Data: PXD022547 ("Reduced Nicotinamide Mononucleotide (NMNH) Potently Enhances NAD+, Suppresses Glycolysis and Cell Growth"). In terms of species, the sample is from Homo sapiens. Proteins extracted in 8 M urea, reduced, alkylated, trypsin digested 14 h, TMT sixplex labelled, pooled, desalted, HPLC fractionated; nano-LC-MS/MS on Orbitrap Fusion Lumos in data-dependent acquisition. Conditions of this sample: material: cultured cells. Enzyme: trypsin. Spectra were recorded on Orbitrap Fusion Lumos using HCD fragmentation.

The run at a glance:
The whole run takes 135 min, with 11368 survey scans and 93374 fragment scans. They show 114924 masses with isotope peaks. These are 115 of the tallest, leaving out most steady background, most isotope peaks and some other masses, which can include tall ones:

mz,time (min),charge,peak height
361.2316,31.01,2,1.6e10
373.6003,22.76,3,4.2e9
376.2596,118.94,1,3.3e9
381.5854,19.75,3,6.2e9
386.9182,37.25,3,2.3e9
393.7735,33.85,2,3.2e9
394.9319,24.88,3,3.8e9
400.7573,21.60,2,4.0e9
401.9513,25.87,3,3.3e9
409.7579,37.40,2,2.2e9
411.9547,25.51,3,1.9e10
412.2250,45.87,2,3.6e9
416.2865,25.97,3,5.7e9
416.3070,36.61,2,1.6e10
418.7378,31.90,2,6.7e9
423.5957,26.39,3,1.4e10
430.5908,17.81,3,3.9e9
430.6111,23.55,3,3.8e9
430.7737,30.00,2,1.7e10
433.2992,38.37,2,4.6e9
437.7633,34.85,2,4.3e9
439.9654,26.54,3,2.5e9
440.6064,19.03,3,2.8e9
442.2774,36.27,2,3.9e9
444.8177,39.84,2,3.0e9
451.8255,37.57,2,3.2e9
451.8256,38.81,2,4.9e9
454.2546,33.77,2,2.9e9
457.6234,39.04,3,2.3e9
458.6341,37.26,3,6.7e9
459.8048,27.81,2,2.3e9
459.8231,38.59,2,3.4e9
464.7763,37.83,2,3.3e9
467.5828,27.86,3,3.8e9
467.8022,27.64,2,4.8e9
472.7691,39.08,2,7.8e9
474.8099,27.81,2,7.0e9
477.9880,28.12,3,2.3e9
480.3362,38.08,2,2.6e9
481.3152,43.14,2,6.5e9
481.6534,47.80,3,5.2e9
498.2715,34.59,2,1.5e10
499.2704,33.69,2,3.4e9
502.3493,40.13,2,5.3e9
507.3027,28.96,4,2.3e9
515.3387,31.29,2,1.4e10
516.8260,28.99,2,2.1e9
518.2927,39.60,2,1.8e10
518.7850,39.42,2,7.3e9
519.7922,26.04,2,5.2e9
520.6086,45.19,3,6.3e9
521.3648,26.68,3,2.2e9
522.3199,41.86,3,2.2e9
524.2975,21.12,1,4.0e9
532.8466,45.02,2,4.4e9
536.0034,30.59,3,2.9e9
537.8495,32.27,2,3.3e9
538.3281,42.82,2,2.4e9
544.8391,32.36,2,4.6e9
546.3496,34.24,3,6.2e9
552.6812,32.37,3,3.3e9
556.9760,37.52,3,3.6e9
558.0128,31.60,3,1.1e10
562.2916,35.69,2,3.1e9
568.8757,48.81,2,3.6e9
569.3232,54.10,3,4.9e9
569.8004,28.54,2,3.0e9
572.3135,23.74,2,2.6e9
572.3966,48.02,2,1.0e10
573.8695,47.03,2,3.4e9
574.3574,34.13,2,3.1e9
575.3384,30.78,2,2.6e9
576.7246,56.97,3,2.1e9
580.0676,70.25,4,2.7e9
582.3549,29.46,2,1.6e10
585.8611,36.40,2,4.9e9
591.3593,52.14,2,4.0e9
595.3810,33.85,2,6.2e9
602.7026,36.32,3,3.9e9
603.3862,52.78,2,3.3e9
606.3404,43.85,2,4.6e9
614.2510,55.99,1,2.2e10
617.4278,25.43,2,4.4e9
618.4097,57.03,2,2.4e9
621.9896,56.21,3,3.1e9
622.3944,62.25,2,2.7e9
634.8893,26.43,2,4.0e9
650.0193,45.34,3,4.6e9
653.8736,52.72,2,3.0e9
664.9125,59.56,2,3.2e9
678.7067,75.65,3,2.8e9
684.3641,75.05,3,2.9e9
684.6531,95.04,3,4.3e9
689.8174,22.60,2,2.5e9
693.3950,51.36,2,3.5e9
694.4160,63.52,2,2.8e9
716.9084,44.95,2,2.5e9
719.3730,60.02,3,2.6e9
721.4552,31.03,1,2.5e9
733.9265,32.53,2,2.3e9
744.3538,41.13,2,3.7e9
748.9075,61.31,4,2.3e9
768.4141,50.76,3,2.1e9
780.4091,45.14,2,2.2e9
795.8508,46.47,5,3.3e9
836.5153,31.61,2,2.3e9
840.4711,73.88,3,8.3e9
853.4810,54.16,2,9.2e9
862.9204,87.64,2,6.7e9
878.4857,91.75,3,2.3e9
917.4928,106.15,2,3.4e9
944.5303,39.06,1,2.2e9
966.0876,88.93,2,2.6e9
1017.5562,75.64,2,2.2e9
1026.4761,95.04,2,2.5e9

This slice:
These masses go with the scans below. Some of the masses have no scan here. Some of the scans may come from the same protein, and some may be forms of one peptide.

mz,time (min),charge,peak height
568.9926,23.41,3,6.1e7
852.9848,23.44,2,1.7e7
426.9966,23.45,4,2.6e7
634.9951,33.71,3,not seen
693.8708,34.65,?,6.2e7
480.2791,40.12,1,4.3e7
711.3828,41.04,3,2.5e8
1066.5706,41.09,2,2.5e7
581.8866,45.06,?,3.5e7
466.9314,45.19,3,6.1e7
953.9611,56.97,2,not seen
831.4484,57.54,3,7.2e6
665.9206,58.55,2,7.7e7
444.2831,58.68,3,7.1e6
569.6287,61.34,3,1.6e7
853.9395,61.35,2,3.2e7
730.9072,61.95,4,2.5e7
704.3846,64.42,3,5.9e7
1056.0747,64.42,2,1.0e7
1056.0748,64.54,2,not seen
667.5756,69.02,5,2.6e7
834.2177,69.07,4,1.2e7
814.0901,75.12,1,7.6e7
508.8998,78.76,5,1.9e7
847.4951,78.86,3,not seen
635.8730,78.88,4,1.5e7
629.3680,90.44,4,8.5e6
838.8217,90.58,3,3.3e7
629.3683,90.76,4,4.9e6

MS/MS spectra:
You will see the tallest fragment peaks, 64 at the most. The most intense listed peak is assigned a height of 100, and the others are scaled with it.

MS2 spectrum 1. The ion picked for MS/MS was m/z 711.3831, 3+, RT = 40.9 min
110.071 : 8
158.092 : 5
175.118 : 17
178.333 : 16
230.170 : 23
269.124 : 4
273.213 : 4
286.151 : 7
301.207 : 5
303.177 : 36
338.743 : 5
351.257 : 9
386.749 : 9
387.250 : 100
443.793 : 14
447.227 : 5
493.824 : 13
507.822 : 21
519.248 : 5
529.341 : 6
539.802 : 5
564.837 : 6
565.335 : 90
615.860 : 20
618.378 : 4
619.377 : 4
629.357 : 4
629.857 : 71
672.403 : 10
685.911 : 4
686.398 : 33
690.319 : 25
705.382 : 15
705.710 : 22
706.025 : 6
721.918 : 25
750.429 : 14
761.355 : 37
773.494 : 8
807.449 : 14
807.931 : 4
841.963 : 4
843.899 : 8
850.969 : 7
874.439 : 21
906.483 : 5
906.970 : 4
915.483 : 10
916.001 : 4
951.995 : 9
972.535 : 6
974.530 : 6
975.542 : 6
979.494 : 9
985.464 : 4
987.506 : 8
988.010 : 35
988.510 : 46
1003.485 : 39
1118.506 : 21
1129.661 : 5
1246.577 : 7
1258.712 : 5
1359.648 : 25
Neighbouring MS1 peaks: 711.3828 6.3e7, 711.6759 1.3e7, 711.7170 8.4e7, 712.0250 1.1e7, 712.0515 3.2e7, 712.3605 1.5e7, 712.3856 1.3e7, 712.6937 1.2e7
Fragment ions:
* 158.092 = y1-NH3
* 175.118 = y1
* 230.170 = whole tag
* 273.213 = a1
* 286.151 = y2-NH3
* 301.207 = b1
* 303.177 = y2
* 387.250 = b3++
* 443.793 = b4++
* 507.822 = b5++
* 519.248 = y4
* 565.335 = b6++
* 629.857 = b7++
* 686.398 = b8++
* 690.319 = y6
* 705.382 = prec-H2O+++
* 705.710 = prec-NH3+++
* 721.918 = b9++
* 750.429 = b10++
* 761.355 = y7
* 773.494 = b3
* 807.449 = b11++
* 841.963 = b12-H2O++
* 850.969 = b12++
* 874.439 = y8
* 906.483 = b13-H2O++
* 906.970 = b13-NH3++
* 915.483 = b13++
* 985.464 = y9-H2O
* 1003.485 = y9
* 1118.506 = y10
* 1129.661 = b6
* 1246.577 = y11
* 1258.712 = b7
* 1359.648 = y12
Putative IDs:
- (tmt)-AK(tmt)DLQDELAGNSEQR	high, 99%
From: Structural maintenance of chromosomes protein 3 (SMC3, Q9UQE7)

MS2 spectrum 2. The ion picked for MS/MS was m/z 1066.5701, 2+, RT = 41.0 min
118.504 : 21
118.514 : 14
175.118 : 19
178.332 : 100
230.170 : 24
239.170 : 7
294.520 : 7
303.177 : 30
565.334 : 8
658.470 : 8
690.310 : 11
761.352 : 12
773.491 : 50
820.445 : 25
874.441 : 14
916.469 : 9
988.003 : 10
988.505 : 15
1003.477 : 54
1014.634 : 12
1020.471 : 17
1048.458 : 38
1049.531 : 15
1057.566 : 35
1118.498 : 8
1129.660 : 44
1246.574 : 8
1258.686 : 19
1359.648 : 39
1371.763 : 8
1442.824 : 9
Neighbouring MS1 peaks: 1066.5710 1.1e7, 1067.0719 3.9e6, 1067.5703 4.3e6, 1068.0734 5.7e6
Same neutral mass as scan 1, at another charge and at about the same time. The peaks in common include scan 1's y2, y6, y7, y8, y9, y10, y11 and y12.
Fragment ions:
* 175.118 = y1
* 230.170 = whole tag
* 303.177 = y2
* 658.470 = b2
* 690.310 = y6
* 761.352 = y7
* 773.491 = b3
* 874.441 = y8
* 916.469 = y14++
* 1003.477 = y9
* 1014.634 = b5
* 1057.566 = prec-H2O++
* 1118.498 = y10
* 1129.660 = b6
* 1246.574 = y11
* 1359.648 = y12
* 1442.824 = b9
Putative IDs:
- (tmt)-AK(tmt)DLQDELAGNSEQR	high, 99%
From: Structural maintenance of chromosomes protein 3 (SMC3, Q9UQE7)

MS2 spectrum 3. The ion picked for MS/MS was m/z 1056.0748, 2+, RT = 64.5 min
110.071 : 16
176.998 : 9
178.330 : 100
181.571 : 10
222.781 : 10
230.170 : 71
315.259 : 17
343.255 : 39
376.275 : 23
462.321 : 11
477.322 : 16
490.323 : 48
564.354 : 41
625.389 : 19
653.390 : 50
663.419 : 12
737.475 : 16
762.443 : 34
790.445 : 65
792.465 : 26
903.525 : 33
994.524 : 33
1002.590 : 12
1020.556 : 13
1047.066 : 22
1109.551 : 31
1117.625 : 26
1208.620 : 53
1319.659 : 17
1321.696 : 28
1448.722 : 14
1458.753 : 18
Fragment ions:
* 110.071 = Imm-H
* 230.170 = whole tag
* 315.259 = a1
* 343.255 = b1
* 376.275 = y1
* 462.321 = a2
* 477.322 = y2
* 490.323 = b2
* 564.354 = y3
* 625.389 = a3
* 653.390 = b3
* 663.419 = y4
* 790.445 = b4
* 792.465 = y5
* 903.525 = b5
* 994.524 = y7
* 1002.590 = b6
* 1047.066 = prec-H2O++
* 1109.551 = y8
* 1117.625 = b7
* 1208.620 = y9
* 1321.696 = y10
* 1448.722 = b10
* 1458.753 = y11
Putative IDs:
- (tmt)-LFYHIVDSDEVSTK(tmt)	high, 99%
From: Structural maintenance of chromosomes protein 3 (SMC3, Q9UQE7)

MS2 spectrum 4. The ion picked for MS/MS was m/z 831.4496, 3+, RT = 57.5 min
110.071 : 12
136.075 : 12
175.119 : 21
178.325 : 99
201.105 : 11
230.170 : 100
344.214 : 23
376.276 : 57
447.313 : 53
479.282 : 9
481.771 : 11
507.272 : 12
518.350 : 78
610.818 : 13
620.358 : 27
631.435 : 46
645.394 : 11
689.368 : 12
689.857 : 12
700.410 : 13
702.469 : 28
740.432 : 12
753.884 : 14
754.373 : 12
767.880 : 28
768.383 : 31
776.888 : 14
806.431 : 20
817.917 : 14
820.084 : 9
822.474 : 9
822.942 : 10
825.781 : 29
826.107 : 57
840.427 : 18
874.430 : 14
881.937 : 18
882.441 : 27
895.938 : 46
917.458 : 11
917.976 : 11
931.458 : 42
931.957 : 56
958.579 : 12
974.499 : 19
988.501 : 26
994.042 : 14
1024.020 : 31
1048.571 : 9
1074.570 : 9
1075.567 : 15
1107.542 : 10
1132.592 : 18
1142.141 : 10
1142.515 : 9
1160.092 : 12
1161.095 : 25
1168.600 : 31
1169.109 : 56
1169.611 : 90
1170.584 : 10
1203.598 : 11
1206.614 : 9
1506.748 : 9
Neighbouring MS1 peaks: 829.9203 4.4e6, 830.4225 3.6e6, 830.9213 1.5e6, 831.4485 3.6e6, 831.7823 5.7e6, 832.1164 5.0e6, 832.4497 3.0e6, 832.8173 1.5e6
Fragment ions:
* 136.075 = Imm-Y
* 230.170 = whole tag
* 344.214 = b1
* 376.276 = y1
* 447.313 = y2
* 479.282 = a2
* 481.771 = b5++
* 507.272 = b2
* 518.350 = y3
* 610.818 = b7++
* 620.358 = b3
* 631.435 = y4
* 702.469 = y5
* 767.880 = b10++
* 768.383 = b10++ isotope
* 806.431 = b4
* 825.781 = prec-NH3+++
* 895.938 = b12++
* 931.458 = b13++
* 931.957 = b13++ isotope
* 958.579 = y7
* 1074.570 = b6-NH3
* 1203.598 = b7-NH3
Putative IDs:
- (tmt)-NYLWREENAEQQALAAK(tmt)	high, 99%
From: Structural maintenance of chromosomes protein 3 (SMC3, Q9UQE7)

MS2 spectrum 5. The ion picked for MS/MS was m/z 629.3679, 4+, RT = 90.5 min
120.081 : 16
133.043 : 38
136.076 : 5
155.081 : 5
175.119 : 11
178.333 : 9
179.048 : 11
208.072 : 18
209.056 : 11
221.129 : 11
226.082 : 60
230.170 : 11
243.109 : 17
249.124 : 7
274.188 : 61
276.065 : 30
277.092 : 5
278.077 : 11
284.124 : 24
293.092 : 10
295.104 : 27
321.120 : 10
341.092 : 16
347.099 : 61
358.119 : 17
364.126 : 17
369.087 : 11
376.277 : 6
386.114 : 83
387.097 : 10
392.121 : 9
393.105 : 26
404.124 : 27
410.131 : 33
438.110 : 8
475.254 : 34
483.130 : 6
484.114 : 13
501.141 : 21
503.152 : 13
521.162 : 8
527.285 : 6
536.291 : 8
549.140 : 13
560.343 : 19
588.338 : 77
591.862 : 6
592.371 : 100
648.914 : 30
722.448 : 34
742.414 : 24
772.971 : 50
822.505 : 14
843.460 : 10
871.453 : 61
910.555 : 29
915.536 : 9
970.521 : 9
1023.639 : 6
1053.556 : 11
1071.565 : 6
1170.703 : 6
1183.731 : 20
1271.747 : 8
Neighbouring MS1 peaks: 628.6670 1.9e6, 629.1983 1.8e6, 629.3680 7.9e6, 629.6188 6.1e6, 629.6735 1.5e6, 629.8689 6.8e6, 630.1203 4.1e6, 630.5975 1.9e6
Fragment ions:
* 120.081 = Imm-F
* 155.081 = internal PG
* 175.119 = y1
* 221.129 = internal TF-CO
* 230.170 = whole tag
* 249.124 = internal TF
* 274.188 = y2
* 284.124 = internal PGE
* 475.254 = b2
* 560.343 = a3
* 588.338 = b3
* 592.371 = y8++
* 648.914 = y9++
* 722.448 = y10++
* 742.414 = b5
* 772.971 = y11++
* 822.505 = y12++
* 843.460 = a6
* 871.453 = b6
* 910.555 = internal PLNK(tmt)LD
* 915.536 = y14++
* 970.521 = b7
* 1053.556 = b8-H2O
* 1071.565 = b8
* 1183.731 = y8
Putative IDs:
- (tmt)-MNLPGEVTFLPLNK(tmt)LDVR	high, 99%
From: Structural maintenance of chromosomes protein 3 (SMC3, Q9UQE7)

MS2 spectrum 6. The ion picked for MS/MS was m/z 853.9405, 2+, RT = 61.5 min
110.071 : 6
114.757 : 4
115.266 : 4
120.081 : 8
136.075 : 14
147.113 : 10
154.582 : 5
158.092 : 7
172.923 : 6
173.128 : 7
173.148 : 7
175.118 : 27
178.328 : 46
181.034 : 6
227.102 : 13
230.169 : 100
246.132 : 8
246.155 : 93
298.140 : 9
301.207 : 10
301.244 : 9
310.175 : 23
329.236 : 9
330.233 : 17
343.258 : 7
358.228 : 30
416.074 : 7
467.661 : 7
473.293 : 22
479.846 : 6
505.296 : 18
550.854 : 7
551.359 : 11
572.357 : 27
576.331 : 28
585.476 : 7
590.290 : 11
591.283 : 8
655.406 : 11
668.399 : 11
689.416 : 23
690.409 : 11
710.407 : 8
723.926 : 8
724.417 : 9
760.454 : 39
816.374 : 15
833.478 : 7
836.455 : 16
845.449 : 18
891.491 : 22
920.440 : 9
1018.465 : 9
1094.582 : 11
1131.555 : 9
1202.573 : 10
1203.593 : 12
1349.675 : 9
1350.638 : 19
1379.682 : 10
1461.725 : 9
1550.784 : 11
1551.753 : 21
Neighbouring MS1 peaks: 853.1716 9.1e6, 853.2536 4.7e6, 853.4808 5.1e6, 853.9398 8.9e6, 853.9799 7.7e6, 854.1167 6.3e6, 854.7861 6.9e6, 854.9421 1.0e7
Fragment ions:
* 120.081 = Imm-F
* 158.092 = y1-NH3
* 175.118 = y1
* 230.169 = whole tag
* 246.155 = y2
* 298.140 = internal PEA
* 330.233 = a1
* 358.228 = b1
* 505.296 = b2
* 576.331 = b3
* 590.290 = y6
* 689.416 = b4
* 760.454 = b5
* 816.374 = y8
* 891.491 = b6
* 1018.465 = y10
* 1131.555 = y11
* 1202.573 = y12
* 1461.725 = b12
Putative IDs:
- (tmt)-QFALAMPEATGDAR	high, 99%
From: Probable cysteine--tRNA ligase, mitochondrial (CARS2, Q9HA77)

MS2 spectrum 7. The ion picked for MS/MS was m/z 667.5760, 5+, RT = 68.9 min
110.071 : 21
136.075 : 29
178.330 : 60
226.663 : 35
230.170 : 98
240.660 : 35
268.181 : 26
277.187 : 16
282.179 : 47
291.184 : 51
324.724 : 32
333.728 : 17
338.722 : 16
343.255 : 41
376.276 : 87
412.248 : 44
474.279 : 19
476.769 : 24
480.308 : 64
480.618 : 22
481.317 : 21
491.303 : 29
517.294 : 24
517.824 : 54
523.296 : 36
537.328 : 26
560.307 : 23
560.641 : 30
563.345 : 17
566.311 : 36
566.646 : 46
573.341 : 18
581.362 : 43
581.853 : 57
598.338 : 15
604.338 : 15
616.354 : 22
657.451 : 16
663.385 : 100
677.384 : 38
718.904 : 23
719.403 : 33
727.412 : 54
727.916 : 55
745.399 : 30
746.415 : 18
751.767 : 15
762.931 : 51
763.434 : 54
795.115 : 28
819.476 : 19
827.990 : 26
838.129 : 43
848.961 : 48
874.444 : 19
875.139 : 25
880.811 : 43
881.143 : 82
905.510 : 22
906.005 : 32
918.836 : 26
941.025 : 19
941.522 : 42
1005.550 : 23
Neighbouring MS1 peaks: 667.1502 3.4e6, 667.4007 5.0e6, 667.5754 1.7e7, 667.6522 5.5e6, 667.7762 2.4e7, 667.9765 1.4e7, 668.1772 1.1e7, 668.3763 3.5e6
Fragment ions:
* 110.071 = Imm-H
* 136.075 = Imm-Y
* 230.170 = whole tag
* 240.660 = b2++
* 282.179 = b3-H2O++
* 291.184 = b3++
* 338.722 = b4-H2O++
* 343.255 = b1
* 376.276 = y1
* 412.248 = b5++
* 474.279 = y2-NH3
* 476.769 = b6++
* 491.303 = y2
* 517.824 = y4++
* 523.296 = b9+++
* 566.311 = b10+++
* 566.646 = b10+++ isotope
* 573.341 = y5-NH3++
* 581.362 = b3
* 581.853 = y5++
* 598.338 = internal EEK(tmt)-H2O
* 616.354 = internal EEK(tmt)
* 663.385 = y6++
* 677.384 = y3
* 718.904 = y7-NH3++
* 719.403 = y7-NH3++ isotope
* 727.412 = y7++
* 727.916 = y7++ isotope
* 751.767 = y12+++
* 762.931 = y8++
* 763.434 = y8++ isotope
* 819.476 = y9++
* 848.961 = b10++
* 880.811 = y15+++
* 881.143 = y15+++ isotope
* 905.510 = b11++
* 906.005 = b11++ isotope
* 941.025 = b12++
* 941.522 = b12++ isotope
Putative IDs:
- (tmt)-LHTLEEEK(tmt)EELAQYQK(tmt)WDK(tmt)	high, 99%
From: Structural maintenance of chromosomes protein 3 (SMC3, Q9UQE7)

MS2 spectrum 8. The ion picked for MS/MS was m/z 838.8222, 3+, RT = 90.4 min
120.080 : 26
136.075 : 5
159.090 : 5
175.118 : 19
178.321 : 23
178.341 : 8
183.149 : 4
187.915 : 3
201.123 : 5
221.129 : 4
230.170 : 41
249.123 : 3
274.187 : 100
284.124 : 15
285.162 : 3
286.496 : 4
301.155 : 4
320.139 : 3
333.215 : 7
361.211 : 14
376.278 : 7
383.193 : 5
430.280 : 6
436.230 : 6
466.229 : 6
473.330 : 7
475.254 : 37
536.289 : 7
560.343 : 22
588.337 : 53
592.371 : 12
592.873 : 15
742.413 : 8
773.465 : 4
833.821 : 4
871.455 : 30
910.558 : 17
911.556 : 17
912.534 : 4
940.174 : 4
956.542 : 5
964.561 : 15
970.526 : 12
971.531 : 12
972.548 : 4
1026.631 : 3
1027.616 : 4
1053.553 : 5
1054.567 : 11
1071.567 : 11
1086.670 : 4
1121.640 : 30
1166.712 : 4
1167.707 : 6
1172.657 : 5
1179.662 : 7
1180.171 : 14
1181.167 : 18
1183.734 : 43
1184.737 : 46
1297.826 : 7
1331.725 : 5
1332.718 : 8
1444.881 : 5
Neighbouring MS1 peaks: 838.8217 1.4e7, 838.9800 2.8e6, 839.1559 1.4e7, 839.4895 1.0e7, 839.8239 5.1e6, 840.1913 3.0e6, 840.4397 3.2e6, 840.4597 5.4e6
The same neutral mass as scan 5, at another charge and at about the same time. The peaks in common include that scan's b5, b6, b7, b8, y1, y2, y8 and y8++.
Fragment ions:
* 120.080 = Imm-F
* 175.118 = y1
* 201.123 = internal VT
* 221.129 = internal TF-CO
* 230.170 = whole tag
* 249.123 = internal TF
* 274.187 = y2
* 284.124 = internal PGE
* 333.215 = a1
* 361.211 = b1
* 383.193 = internal PGEV
* 430.280 = y5++
* 475.254 = b2
* 560.343 = a3
* 588.337 = b3
* 592.371 = y8++
* 592.873 = y8++ isotope
* 742.413 = b5
* 871.455 = b6
* 910.558 = internal PLNK(tmt)LD
* 911.556 = internal PLNK(tmt)LD isotope
* 970.526 = b7
* 971.531 = b7 isotope
* 1053.553 = b8-H2O
* 1071.567 = b8
* 1166.712 = y8-NH3
* 1167.707 = y8-NH3 isotope
* 1183.734 = y8
* 1184.737 = y8 isotope
* 1331.725 = b10
Putative IDs:
- (tmt)-MNLPGEVTFLPLNK(tmt)LDVR	high, 99%
From: Structural maintenance of chromosomes protein 3 (SMC3, Q9UQE7)

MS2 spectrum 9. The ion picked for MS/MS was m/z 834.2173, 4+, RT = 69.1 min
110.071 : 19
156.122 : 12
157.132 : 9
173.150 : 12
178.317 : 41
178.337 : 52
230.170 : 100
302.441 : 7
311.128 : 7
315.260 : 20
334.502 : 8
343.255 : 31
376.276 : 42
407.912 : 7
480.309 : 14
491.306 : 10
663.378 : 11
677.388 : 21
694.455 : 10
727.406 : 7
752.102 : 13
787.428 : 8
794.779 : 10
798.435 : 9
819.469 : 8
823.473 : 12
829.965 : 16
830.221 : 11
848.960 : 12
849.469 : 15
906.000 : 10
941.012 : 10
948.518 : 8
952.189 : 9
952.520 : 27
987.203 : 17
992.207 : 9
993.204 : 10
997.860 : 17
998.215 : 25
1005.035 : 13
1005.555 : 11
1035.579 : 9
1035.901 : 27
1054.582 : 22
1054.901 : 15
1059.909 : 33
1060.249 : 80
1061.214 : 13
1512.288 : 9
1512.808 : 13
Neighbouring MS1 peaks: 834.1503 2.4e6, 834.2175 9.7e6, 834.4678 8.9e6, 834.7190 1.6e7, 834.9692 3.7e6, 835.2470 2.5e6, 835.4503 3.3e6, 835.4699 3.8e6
The same neutral mass as scan 7, at another charge and at about the same time. Recurring here: scan 7's b10++, b12++, y1, y2, y3, y6++, y7++ and y9++.
Fragment ions:
* 110.071 = Imm-H
* 230.170 = whole tag
* 315.260 = a1
* 343.255 = b1
* 376.276 = y1
* 480.309 = b2
* 491.306 = y2
* 663.378 = y6++
* 677.388 = y3
* 694.455 = b4
* 727.406 = y7++
* 787.428 = internal QK(tmt)WD
* 794.779 = y13+++
* 819.469 = y9++
* 823.473 = b5
* 829.965 = prec-NH3++++
* 830.221 = prec-NH3++++ isotope
* 848.960 = b10++
* 849.469 = b10++ isotope
* 941.012 = b12++
* 948.518 = y11++
* 952.189 = y17+++
* 952.520 = b6
* 997.860 = y18+++
* 1005.035 = b13++
Putative IDs:
- (tmt)-LHTLEEEK(tmt)EELAQYQK(tmt)WDK(tmt)	high, 99%
From: Structural maintenance of chromosomes protein 3 (SMC3, Q9UQE7)

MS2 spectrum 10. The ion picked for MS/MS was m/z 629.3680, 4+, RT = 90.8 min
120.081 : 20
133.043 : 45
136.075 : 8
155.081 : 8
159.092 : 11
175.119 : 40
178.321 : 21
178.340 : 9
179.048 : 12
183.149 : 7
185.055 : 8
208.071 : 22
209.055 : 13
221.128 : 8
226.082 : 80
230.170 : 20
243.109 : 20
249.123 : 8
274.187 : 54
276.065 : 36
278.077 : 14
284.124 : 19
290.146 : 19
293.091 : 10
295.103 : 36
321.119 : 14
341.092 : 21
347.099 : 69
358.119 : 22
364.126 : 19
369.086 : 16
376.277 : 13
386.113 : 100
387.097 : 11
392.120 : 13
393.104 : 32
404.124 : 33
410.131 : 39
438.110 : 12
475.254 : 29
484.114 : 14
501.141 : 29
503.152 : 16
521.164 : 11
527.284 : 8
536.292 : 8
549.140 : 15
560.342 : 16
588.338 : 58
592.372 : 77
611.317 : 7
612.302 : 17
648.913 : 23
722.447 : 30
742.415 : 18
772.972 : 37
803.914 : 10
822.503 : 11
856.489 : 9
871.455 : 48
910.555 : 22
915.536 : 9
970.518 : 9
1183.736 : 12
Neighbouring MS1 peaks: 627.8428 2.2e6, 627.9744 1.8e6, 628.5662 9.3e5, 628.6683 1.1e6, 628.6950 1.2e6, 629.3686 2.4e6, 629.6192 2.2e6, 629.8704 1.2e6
Same precursor as scan 5 and at about the same time. Recurring here: scan 5's y2, y8, y8++, y9++, y10++, y11++, y12++ and y14++.
Fragment ions:
* 120.081 = Imm-F
* 175.119 = y1
* 230.170 = whole tag
* 274.187 = y2
* 284.124 = internal PGE
* 475.254 = b2
* 560.342 = a3
* 588.338 = b3
* 592.372 = y8++
* 648.913 = y9++
* 722.447 = y10++
* 742.415 = b5
* 772.972 = y11++
* 822.503 = y12++
* 871.455 = b6
* 910.555 = internal PLNK(tmt)LD
* 915.536 = y14++
* 970.518 = b7
* 1183.736 = y8
Putative IDs:
- (tmt)-MNLPGEVTFLPLNK(tmt)LDVR	high, 99%
From: Structural maintenance of chromosomes protein 3 (SMC3, Q9UQE7)

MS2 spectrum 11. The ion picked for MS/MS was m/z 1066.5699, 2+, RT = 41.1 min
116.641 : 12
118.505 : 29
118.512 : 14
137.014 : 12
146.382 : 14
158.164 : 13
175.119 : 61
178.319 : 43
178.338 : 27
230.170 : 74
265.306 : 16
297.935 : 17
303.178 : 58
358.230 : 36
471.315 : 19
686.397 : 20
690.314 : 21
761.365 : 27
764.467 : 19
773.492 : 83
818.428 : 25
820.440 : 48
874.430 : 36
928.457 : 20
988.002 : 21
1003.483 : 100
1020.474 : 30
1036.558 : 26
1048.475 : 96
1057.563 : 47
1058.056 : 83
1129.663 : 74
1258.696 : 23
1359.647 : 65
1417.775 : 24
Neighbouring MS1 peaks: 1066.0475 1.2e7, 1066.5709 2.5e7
The same precursor as scan 2 and at about the same time. Recurring here: that scan's b3, b6, y1, y2, y6, y8, y9 and y12.
Fragment ions:
* 175.119 = y1
* 230.170 = whole tag
* 303.178 = y2
* 686.397 = b8++
* 690.314 = y6
* 773.492 = b3
* 874.430 = y8
* 1003.483 = y9
* 1057.563 = prec-H2O++
* 1058.056 = prec-NH3++
* 1129.663 = b6
* 1258.696 = b7
* 1359.647 = y12
Putative IDs:
- (tmt)-AK(tmt)DLQDELAGNSEQR	high, 99%
From: Structural maintenance of chromosomes protein 3 (SMC3, Q9UQE7)

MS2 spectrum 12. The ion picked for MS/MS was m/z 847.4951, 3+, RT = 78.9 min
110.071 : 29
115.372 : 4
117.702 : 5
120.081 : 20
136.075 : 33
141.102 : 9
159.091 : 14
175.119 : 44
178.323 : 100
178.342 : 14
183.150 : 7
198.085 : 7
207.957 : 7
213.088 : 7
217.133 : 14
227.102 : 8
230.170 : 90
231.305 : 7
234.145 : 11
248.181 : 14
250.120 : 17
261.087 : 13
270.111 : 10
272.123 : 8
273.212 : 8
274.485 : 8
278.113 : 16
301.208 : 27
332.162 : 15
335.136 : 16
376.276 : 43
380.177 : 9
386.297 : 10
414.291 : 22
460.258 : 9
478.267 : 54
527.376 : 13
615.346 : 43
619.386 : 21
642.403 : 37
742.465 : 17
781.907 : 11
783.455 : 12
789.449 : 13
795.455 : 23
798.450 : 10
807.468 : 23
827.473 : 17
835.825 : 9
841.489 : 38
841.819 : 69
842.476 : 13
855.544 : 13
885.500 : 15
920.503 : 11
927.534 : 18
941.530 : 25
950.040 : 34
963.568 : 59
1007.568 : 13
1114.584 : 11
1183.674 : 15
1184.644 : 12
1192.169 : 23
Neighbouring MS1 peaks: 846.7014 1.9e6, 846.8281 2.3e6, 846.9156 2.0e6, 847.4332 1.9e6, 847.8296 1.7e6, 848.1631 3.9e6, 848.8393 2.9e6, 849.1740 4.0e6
Fragment ions:
* 110.071 = Imm-H
* 120.081 = Imm-F
* 175.119 = y1
* 230.170 = whole tag
* 273.212 = a1
* 301.208 = b1
* 386.297 = a2
* 414.291 = b2
* 527.376 = b3
* 615.346 = y4
* 642.403 = b4
* 807.468 = y11++
* 841.489 = prec-H2O+++
* 841.819 = prec-NH3+++
* 927.534 = b7
* 941.530 = y14-NH3++
* 950.040 = y14++
* 963.568 = b14++
* 1183.674 = b17++
Putative IDs:
- (tmt)-AILN(deam)GIDSINK(tmt)VLDHFRR	medium, 75%
From: Structural maintenance of chromosomes protein 3 (SMC3, Q9UQE7), if the peptide is right

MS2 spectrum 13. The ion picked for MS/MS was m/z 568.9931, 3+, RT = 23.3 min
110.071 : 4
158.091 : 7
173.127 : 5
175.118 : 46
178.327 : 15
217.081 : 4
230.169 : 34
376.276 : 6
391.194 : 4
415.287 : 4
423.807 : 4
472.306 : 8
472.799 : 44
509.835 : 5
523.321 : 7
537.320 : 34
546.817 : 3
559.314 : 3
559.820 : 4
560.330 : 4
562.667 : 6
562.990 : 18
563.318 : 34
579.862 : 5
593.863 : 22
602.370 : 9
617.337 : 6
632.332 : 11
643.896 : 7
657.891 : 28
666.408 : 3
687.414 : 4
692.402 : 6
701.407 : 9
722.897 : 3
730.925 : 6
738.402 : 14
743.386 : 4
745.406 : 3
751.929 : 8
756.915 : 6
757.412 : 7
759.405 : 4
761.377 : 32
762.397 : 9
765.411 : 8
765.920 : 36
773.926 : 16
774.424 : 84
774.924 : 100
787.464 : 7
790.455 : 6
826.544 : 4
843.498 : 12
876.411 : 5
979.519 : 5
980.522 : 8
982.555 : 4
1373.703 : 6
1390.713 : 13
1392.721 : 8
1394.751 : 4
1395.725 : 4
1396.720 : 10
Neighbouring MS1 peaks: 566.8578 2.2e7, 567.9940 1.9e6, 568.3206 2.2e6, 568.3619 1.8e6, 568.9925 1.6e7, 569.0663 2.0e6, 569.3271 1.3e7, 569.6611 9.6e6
Fragment ions:
* 158.091 = y1-NH3
* 175.118 = y1
* 217.081 = internal SE
* 230.169 = whole tag
* 391.194 = y3
* 415.287 = b3++
* 472.306 = b2
* 472.799 = b4++
* 537.320 = b5++
* 562.990 = prec-H2O+++
* 563.318 = prec-NH3+++
* 593.863 = b6++
* 617.337 = y8++
* 632.332 = y5
* 657.891 = b7++
* 692.402 = b8-H2O++
* 701.407 = b8++
* 756.915 = b9-H2O++
* 757.412 = b9-NH3++
* 761.377 = y6
* 765.920 = b9++
* 787.464 = y9-NH3++
* 876.411 = y7
Putative IDs:
- NK(tmt)K(tmt)DELQSER	high, 99%
From: Structural maintenance of chromosomes protein 3 (SMC3, Q9UQE7)

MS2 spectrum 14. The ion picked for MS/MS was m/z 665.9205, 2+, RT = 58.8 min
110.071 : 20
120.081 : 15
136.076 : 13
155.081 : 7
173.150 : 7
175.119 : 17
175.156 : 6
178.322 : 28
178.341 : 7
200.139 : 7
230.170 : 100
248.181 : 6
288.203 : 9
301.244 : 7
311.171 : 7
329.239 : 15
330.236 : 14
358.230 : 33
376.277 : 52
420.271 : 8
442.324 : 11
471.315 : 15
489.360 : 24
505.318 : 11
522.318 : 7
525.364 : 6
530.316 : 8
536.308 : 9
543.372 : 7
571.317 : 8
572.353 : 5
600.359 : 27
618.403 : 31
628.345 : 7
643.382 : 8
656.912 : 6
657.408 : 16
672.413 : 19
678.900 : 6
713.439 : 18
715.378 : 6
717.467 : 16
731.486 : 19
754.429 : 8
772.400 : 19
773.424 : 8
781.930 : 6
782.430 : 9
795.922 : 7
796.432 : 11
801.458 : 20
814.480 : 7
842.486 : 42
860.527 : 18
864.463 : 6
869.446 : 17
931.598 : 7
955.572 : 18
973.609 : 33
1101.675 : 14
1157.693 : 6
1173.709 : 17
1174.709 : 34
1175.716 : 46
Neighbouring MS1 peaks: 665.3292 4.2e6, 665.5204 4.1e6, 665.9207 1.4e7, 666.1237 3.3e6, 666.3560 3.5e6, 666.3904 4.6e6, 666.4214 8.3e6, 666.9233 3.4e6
Fragment ions:
* 230.170 = whole tag
* 330.236 = a1
* 358.230 = b1
* 376.277 = y1
* 471.315 = b2
* 489.360 = y2
* 572.353 = a3
* 600.359 = b3
* 618.403 = y3
* 656.912 = prec-H2O++
* 657.408 = prec-NH3++
* 713.439 = b4
* 731.486 = y4
* 842.486 = b5
* 860.527 = y5
* 955.572 = b6
* 973.609 = y6
Putative IDs:
- (tmt)-QLELEIK(tmt)	fairly high, 95%
From: Charged multivesicular body protein 2b (CHMP2B, Q9UQN3) (or a close relative)

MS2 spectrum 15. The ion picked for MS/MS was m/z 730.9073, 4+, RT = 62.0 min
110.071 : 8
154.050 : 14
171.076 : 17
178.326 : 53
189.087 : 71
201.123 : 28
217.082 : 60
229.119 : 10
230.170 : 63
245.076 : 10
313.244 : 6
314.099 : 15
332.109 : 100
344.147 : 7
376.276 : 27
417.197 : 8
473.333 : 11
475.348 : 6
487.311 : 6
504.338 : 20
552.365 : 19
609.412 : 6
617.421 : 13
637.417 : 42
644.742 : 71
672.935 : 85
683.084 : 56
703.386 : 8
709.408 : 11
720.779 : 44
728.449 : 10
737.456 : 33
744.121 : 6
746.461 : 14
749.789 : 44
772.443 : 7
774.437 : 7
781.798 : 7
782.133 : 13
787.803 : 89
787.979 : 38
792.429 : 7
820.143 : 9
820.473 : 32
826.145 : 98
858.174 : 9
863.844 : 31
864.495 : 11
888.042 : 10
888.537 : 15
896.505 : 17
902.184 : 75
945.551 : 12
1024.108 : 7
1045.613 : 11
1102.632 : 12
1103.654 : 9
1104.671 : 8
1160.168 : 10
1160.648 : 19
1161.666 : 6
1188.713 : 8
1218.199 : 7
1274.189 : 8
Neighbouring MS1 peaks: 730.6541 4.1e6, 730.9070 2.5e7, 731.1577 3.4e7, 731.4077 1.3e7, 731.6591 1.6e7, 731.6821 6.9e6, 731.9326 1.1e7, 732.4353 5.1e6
Fragment ions:
* 189.087 = a2
* 201.123 = internal SI
* 217.082 = b2
* 229.119 = internal DL
* 230.170 = whole tag
* 245.076 = internal ED
* 314.099 = b3-H2O
* 332.109 = b3
* 344.147 = internal DLD
* 376.276 = y1
* 487.311 = y2-NH3
* 504.338 = y2
* 552.365 = y5++
* 617.421 = y3
* 637.417 = y7++
* 644.742 = y11+++
* 672.935 = y8++
* 683.084 = y12+++
* 703.386 = internal DK(tmt)TE
* 720.779 = y13+++
* 728.449 = y4-H2O
* 737.456 = y9++
* 746.461 = y4
* 749.789 = y14+++
* 787.803 = y15+++
* 787.979 = y10++
* 826.145 = y16+++
* 863.844 = y17+++
* 902.184 = y18+++
Putative IDs:
- SEDLDNSIDK(tmt)TEAGIK(tmt)ELQK(tmt)	high, 99%
From: Structural maintenance of chromosomes protein 3 (SMC3, Q9UQE7)

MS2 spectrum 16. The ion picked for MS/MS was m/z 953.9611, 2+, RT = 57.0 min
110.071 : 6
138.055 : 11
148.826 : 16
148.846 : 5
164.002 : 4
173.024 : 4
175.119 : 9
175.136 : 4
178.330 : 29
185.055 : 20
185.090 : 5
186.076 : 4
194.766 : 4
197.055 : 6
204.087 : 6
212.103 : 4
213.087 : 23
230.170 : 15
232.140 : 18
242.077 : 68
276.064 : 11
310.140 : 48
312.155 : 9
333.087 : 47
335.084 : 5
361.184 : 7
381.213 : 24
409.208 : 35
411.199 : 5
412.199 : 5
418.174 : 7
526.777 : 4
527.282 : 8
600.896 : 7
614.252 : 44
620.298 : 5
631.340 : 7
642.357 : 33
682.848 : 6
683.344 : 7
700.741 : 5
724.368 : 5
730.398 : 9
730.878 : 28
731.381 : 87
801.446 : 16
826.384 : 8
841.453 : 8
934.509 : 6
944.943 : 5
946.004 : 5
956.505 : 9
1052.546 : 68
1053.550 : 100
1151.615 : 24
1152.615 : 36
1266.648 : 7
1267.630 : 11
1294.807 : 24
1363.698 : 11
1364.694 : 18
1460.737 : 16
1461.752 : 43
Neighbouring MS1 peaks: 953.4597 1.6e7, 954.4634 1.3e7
Fragment ions: none
Putative IDs: no peptide assigned

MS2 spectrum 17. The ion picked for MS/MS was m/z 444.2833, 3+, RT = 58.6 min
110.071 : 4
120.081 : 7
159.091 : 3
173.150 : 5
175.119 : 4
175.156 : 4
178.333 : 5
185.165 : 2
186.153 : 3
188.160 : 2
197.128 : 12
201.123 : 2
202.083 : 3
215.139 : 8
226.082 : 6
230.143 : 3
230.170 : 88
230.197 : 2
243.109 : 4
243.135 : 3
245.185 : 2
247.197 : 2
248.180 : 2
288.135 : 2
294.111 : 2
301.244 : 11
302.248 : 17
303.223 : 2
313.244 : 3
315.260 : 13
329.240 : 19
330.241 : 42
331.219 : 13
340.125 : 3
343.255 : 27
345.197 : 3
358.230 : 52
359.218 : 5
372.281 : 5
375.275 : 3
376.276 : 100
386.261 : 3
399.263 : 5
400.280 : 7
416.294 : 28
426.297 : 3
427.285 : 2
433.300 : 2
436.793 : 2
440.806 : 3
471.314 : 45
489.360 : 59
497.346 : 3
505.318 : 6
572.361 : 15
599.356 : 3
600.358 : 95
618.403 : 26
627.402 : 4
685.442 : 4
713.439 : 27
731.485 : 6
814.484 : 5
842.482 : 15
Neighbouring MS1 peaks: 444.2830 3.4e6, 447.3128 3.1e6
The same neutral mass as scan 14, at another charge and at about the same time. The peaks in common include scan 14's b2, b3, b4, b5, y1, y2, y3 and y4.
Fragment ions:
* 215.139 = internal LE-CO
* 230.170 = whole tag
* 243.135 = internal LE
* 245.185 = y2++
* 358.230 = b1
* 376.276 = y1
* 471.314 = b2
* 489.360 = y2
* 572.361 = a3
* 600.358 = b3
* 618.403 = y3
* 685.442 = a4
* 713.439 = b4
* 731.485 = y4
* 814.484 = a5
* 842.482 = b5
Putative IDs:
- (tmt)-QLELEIK(tmt)	fairly high, 95%
From: Charged multivesicular body protein 2b (CHMP2B, Q9UQN3) (or a close relative)

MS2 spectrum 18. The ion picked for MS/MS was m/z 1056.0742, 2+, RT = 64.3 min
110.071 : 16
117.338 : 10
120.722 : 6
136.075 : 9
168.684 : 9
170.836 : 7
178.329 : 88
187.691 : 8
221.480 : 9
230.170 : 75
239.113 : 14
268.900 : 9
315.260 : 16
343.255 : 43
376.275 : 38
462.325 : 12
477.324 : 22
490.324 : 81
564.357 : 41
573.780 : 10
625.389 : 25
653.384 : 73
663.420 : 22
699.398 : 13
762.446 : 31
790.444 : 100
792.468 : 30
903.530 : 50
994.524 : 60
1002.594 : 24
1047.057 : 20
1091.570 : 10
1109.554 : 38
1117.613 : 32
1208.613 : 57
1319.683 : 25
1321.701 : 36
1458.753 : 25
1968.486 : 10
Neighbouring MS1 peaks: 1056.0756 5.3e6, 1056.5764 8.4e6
The same precursor as scan 3 and at about the same time. Recurring here: scan 3's y3, y4, y5, y7, y8, y9, y10 and y11.
Fragment ions:
* 110.071 = Imm-H
* 136.075 = Imm-Y
* 230.170 = whole tag
* 315.260 = a1
* 343.255 = b1
* 376.275 = y1
* 462.325 = a2
* 477.324 = y2
* 490.324 = b2
* 564.357 = y3
* 625.389 = a3
* 653.384 = b3
* 663.420 = y4
* 762.446 = a4
* 790.444 = b4
* 792.468 = y5
* 903.530 = b5
* 994.524 = y7
* 1002.594 = b6
* 1047.057 = prec-H2O++
* 1109.554 = y8
* 1117.613 = b7
* 1208.613 = y9
* 1319.683 = b9
* 1321.701 = y10
* 1458.753 = y11
Putative IDs:
- (tmt)-LFYHIVDSDEVSTK(tmt)	high, 99%
From: Structural maintenance of chromosomes protein 3 (SMC3, Q9UQE7)

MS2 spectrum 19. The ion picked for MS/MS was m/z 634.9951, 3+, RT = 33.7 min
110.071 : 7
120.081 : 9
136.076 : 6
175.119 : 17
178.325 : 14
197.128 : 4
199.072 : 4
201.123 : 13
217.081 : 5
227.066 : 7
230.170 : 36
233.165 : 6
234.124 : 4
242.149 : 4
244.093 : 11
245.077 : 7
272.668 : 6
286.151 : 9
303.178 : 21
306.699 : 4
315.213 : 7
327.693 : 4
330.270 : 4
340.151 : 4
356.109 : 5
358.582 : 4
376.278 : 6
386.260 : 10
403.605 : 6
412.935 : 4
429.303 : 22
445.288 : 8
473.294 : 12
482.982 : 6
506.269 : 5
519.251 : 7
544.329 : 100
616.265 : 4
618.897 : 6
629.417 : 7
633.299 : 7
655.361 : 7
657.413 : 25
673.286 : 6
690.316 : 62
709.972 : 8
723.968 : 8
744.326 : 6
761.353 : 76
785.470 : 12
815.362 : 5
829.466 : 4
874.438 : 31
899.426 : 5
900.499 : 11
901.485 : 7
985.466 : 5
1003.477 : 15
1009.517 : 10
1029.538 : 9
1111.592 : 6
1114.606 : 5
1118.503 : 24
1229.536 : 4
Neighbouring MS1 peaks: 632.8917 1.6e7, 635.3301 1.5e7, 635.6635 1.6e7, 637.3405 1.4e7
Against scan 11, this peptide measures about 229.16 Da lighter. The peaks in common include that scan's y1, y2, y6, y8 and y9. Moved by the same mass: that scan's b3 to 544.329, b6 to 900.499, b7 to 1029.538.
Fragment ions:
* 175.119 = y1
* 199.072 = internal SE-H2O
* 217.081 = internal SE
* 227.066 = internal DE-H2O
* 230.170 = whole tag
* 242.149 = internal LQ
* 244.093 = internal QD
* 245.077 = internal DE
* 272.668 = b3++
* 286.151 = y2-NH3
* 303.178 = y2
* 429.303 = b2
* 473.294 = internal K(tmt)D
* 506.269 = b7-H2O++
* 519.251 = y4
* 544.329 = b3
* 616.265 = y5-NH3
* 629.417 = a4
* 633.299 = y5
* 657.413 = b4
* 673.286 = y6-NH3
* 690.316 = y6
* 744.326 = y7-NH3
* 761.353 = y7
* 785.470 = b5
* 874.438 = y8
* 900.499 = b6
* 985.466 = y9-H2O
* 1003.477 = y9
* 1029.538 = b7
* 1118.503 = y10
* 1229.536 = y11-NH3
Putative IDs:
- AK(tmt)DLQDELAGNSEQR	high, 99%
From: Structural maintenance of chromosomes protein 3 (SMC3, Q9UQE7)

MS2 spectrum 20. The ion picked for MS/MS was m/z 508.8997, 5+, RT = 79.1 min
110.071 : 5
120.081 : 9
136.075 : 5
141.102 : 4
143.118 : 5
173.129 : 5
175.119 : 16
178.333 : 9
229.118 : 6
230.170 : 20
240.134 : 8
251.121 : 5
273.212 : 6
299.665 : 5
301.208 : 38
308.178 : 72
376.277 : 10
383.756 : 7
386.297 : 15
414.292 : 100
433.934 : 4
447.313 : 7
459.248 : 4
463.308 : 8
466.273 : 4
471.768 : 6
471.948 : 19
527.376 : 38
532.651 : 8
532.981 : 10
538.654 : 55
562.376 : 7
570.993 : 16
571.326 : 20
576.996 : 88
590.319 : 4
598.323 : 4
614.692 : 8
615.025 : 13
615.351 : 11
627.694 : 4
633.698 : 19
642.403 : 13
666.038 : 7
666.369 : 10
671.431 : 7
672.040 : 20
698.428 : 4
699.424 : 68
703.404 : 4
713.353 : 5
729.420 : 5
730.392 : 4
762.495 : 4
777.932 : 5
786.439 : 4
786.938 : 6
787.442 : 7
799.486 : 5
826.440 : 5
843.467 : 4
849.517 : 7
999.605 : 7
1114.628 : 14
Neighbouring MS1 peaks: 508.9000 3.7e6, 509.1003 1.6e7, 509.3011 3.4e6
Fragment ions:
* 110.071 = Imm-H
* 120.081 = Imm-F
* 175.119 = y1
* 229.118 = internal LN(deam)
* 230.170 = whole tag
* 273.212 = a1
* 299.665 = y4-NH3++
* 301.208 = b1
* 308.178 = y4++
* 386.297 = a2
* 414.292 = b2
* 433.934 = y8+++
* 471.768 = y7++
* 471.948 = y9+++
* 527.376 = b3
* 538.654 = y11+++
* 576.996 = y12+++
* 598.323 = y4-NH3
* 614.692 = y13+++
* 615.025 = y13+++ isotope
* 615.351 = y4
* 633.698 = y14+++
* 642.403 = b4
* 671.431 = a5
* 672.040 = y15+++
* 699.424 = b5
* 713.353 = y5-NH3
* 826.440 = y6-NH3
* 843.467 = y6
* 849.517 = b12++
Putative IDs:
- (tmt)-AILN(deam)GIDSINK(tmt)VLDHFRR	high, 99%
From: Structural maintenance of chromosomes protein 3 (SMC3, Q9UQE7)

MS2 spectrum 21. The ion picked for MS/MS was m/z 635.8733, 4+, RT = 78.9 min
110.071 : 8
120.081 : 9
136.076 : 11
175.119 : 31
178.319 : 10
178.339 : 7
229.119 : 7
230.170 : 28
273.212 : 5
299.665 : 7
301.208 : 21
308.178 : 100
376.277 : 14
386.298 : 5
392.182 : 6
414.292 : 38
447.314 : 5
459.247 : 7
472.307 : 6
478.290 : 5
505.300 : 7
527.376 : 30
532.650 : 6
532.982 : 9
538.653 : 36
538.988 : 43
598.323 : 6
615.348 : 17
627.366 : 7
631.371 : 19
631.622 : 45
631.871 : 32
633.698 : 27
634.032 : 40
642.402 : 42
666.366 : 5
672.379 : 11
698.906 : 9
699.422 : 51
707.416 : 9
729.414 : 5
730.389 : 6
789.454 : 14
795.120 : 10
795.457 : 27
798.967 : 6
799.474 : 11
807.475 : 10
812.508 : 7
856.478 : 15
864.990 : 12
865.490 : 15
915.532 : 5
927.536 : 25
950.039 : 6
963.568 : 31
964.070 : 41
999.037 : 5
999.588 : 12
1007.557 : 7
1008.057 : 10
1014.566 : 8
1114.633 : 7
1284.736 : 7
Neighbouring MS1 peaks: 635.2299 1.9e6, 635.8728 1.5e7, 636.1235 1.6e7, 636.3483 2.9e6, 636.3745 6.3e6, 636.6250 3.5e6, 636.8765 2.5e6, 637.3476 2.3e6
The same neutral mass as scan 20, at another charge and at about the same time. The peaks in common include that scan's b3, b4, b5, y1, y4, y4++, y11+++ and y14+++.
Fragment ions:
* 110.071 = Imm-H
* 120.081 = Imm-F
* 175.119 = y1
* 229.119 = internal LN(deam)
* 230.170 = whole tag
* 273.212 = a1
* 299.665 = y4-NH3++
* 301.208 = b1
* 308.178 = y4++
* 386.298 = a2
* 414.292 = b2
* 472.307 = internal NK(tmt)
* 478.290 = y3
* 527.376 = b3
* 538.653 = y11+++
* 538.988 = y11+++ isotope
* 598.323 = y4-NH3
* 615.348 = y4
* 631.371 = prec-H2O++++
* 631.622 = prec-NH3++++
* 631.871 = prec-NH3++++ isotope
* 633.698 = y14+++
* 634.032 = y14+++ isotope
* 642.402 = b4
* 698.906 = y9-NH3++
* 699.422 = b5
* 707.416 = y9++
* 789.454 = b17+++
* 798.967 = y11-NH3++
* 807.475 = y11++
* 812.508 = b6
* 856.478 = y12-NH3++
* 864.990 = y12++
* 865.490 = y12++ isotope
* 927.536 = b7
* 950.039 = y14++
* 963.568 = b14++
* 964.070 = b14++ isotope
* 999.037 = y15-NH3++
* 1007.557 = y15++
* 1008.057 = y15++ isotope
* 1014.566 = b8
Putative IDs:
- (tmt)-AILN(deam)GIDSINK(tmt)VLDHFRR	high, 99%
From: Structural maintenance of chromosomes protein 3 (SMC3, Q9UQE7)

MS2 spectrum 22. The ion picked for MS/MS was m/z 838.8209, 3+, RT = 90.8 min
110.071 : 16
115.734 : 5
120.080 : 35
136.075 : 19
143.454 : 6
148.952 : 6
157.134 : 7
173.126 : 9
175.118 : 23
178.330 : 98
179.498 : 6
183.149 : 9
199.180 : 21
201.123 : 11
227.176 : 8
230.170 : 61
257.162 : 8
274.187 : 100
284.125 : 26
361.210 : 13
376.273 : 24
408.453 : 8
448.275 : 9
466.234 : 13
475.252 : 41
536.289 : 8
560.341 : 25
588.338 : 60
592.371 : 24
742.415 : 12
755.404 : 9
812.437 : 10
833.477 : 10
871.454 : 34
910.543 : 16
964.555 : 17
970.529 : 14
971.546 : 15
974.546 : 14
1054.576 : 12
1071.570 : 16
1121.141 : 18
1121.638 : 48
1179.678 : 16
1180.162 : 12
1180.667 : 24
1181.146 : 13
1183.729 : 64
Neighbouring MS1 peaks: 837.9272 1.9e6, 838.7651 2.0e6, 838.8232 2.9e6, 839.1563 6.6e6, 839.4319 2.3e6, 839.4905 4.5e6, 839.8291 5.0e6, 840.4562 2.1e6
The same neutral mass as scan 5, at another charge and at about the same time. Recurring here: scan 5's b5, b6, b7, b8, y1, y2, y8 and y8++.
Fragment ions:
* 120.080 = Imm-F
* 175.118 = y1
* 201.123 = internal VT
* 230.170 = whole tag
* 257.162 = y2-NH3
* 274.187 = y2
* 284.125 = internal PGE
* 361.210 = b1
* 475.252 = b2
* 560.341 = a3
* 588.338 = b3
* 592.371 = y8++
* 742.415 = b5
* 871.454 = b6
* 970.529 = b7
* 1071.570 = b8
* 1121.141 = b16++
* 1183.729 = y8
Putative IDs:
- (tmt)-MNLPGEVTFLPLNK(tmt)LDVR	high, 99%
From: Structural maintenance of chromosomes protein 3 (SMC3, Q9UQE7)

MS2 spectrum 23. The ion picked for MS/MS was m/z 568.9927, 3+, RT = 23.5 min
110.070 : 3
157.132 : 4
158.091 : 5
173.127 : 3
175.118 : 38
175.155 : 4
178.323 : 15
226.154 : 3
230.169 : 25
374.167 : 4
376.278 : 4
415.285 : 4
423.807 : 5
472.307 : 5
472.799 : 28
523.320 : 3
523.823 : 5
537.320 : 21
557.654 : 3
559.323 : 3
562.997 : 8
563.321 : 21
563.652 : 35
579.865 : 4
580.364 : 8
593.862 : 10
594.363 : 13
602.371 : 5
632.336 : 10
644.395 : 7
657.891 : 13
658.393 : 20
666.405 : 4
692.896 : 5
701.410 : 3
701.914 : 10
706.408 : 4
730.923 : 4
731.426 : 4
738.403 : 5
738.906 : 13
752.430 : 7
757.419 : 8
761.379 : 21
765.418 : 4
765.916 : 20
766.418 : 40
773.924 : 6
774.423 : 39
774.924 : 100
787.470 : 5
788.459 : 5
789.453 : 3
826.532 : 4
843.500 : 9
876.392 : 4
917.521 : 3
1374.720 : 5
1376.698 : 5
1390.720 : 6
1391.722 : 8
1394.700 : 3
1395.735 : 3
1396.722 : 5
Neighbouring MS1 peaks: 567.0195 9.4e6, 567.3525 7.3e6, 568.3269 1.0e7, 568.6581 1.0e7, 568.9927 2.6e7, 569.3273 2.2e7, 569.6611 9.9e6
Same precursor as scan 13 and at about the same time. Recurring here: that scan's b4++, b5++, b6++, b7++, b8++, y1, y5 and y6.
Fragment ions:
* 158.091 = y1-NH3
* 175.118 = y1
* 230.169 = whole tag
* 374.167 = y3-NH3
* 415.285 = b3++
* 472.307 = b2
* 472.799 = b4++
* 537.320 = b5++
* 563.321 = prec-NH3+++
* 563.652 = prec-NH3+++ isotope
* 593.862 = b6++
* 594.363 = b6++ isotope
* 632.336 = y5
* 657.891 = b7++
* 658.393 = b7++ isotope
* 692.896 = b8-NH3++
* 701.410 = b8++
* 757.419 = b9-NH3++
* 761.379 = y6
Putative IDs:
- NK(tmt)K(tmt)DELQSER	high, 99%
From: Structural maintenance of chromosomes protein 3 (SMC3, Q9UQE7)

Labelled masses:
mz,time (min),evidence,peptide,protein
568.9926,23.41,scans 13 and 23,NK(tmt)K(tmt)DELQSER,SMC3
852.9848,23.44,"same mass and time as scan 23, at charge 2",NK(tmt)K(tmt)DELQSER,SMC3
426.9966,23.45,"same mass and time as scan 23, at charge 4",NK(tmt)K(tmt)DELQSER,SMC3
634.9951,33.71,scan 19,AK(tmt)DLQDELAGNSEQR,SMC3
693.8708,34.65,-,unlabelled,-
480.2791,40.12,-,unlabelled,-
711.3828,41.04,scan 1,(tmt)-AK(tmt)DLQDELAGNSEQR,SMC3
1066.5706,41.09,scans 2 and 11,(tmt)-AK(tmt)DLQDELAGNSEQR,SMC3
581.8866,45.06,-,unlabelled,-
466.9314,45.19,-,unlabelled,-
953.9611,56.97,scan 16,unlabelled,-
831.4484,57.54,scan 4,(tmt)-NYLWREENAEQQALAAK(tmt),SMC3
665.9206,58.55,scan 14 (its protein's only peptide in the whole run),(tmt)-QLELEIK(tmt),CHMP2B (or a close relative) (rests on one peptide)
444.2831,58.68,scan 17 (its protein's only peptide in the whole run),(tmt)-QLELEIK(tmt),CHMP2B (or a close relative) (rests on one peptide)
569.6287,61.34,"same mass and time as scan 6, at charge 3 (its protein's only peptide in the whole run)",(tmt)-QFALAMPEATGDAR,CARS2 (rests on one peptide)
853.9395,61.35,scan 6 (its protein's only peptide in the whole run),(tmt)-QFALAMPEATGDAR,CARS2 (rests on one peptide)
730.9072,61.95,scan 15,SEDLDNSIDK(tmt)TEAGIK(tmt)ELQK(tmt),SMC3
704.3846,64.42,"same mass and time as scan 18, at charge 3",(tmt)-LFYHIVDSDEVSTK(tmt),SMC3
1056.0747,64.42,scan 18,(tmt)-LFYHIVDSDEVSTK(tmt),SMC3
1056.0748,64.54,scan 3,(tmt)-LFYHIVDSDEVSTK(tmt),SMC3
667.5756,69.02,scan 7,(tmt)-LHTLEEEK(tmt)EELAQYQK(tmt)WDK(tmt),SMC3
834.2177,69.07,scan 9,(tmt)-LHTLEEEK(tmt)EELAQYQK(tmt)WDK(tmt),SMC3
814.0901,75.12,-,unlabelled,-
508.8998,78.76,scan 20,(tmt)-AILN(deam)GIDSINK(tmt)VLDHFRR,SMC3
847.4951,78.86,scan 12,(tmt)-AILN(deam)GIDSINK(tmt)VLDHFRR (uncertain),"SMC3, if the peptide is right"
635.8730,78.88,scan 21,(tmt)-AILN(deam)GIDSINK(tmt)VLDHFRR,SMC3
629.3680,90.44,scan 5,(tmt)-MNLPGEVTFLPLNK(tmt)LDVR,SMC3
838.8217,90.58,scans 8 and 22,(tmt)-MNLPGEVTFLPLNK(tmt)LDVR,SMC3
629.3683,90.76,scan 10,(tmt)-MNLPGEVTFLPLNK(tmt)LDVR,SMC3

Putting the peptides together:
- Scans 1, 2, 3, 4, 5, 7, 8, 9, 10, 11, 13, 15, 18, 19, 20, 21, 22 and 23: 8 peptides of Structural maintenance of chromosomes protein 3 (SMC3, Q9UQE7). These scans cover residues 200-218, 309-323, 460-486, 504-521, 558-571, 579-596 and 880-899 of its 1217 residues. Scan 12 may belong here too.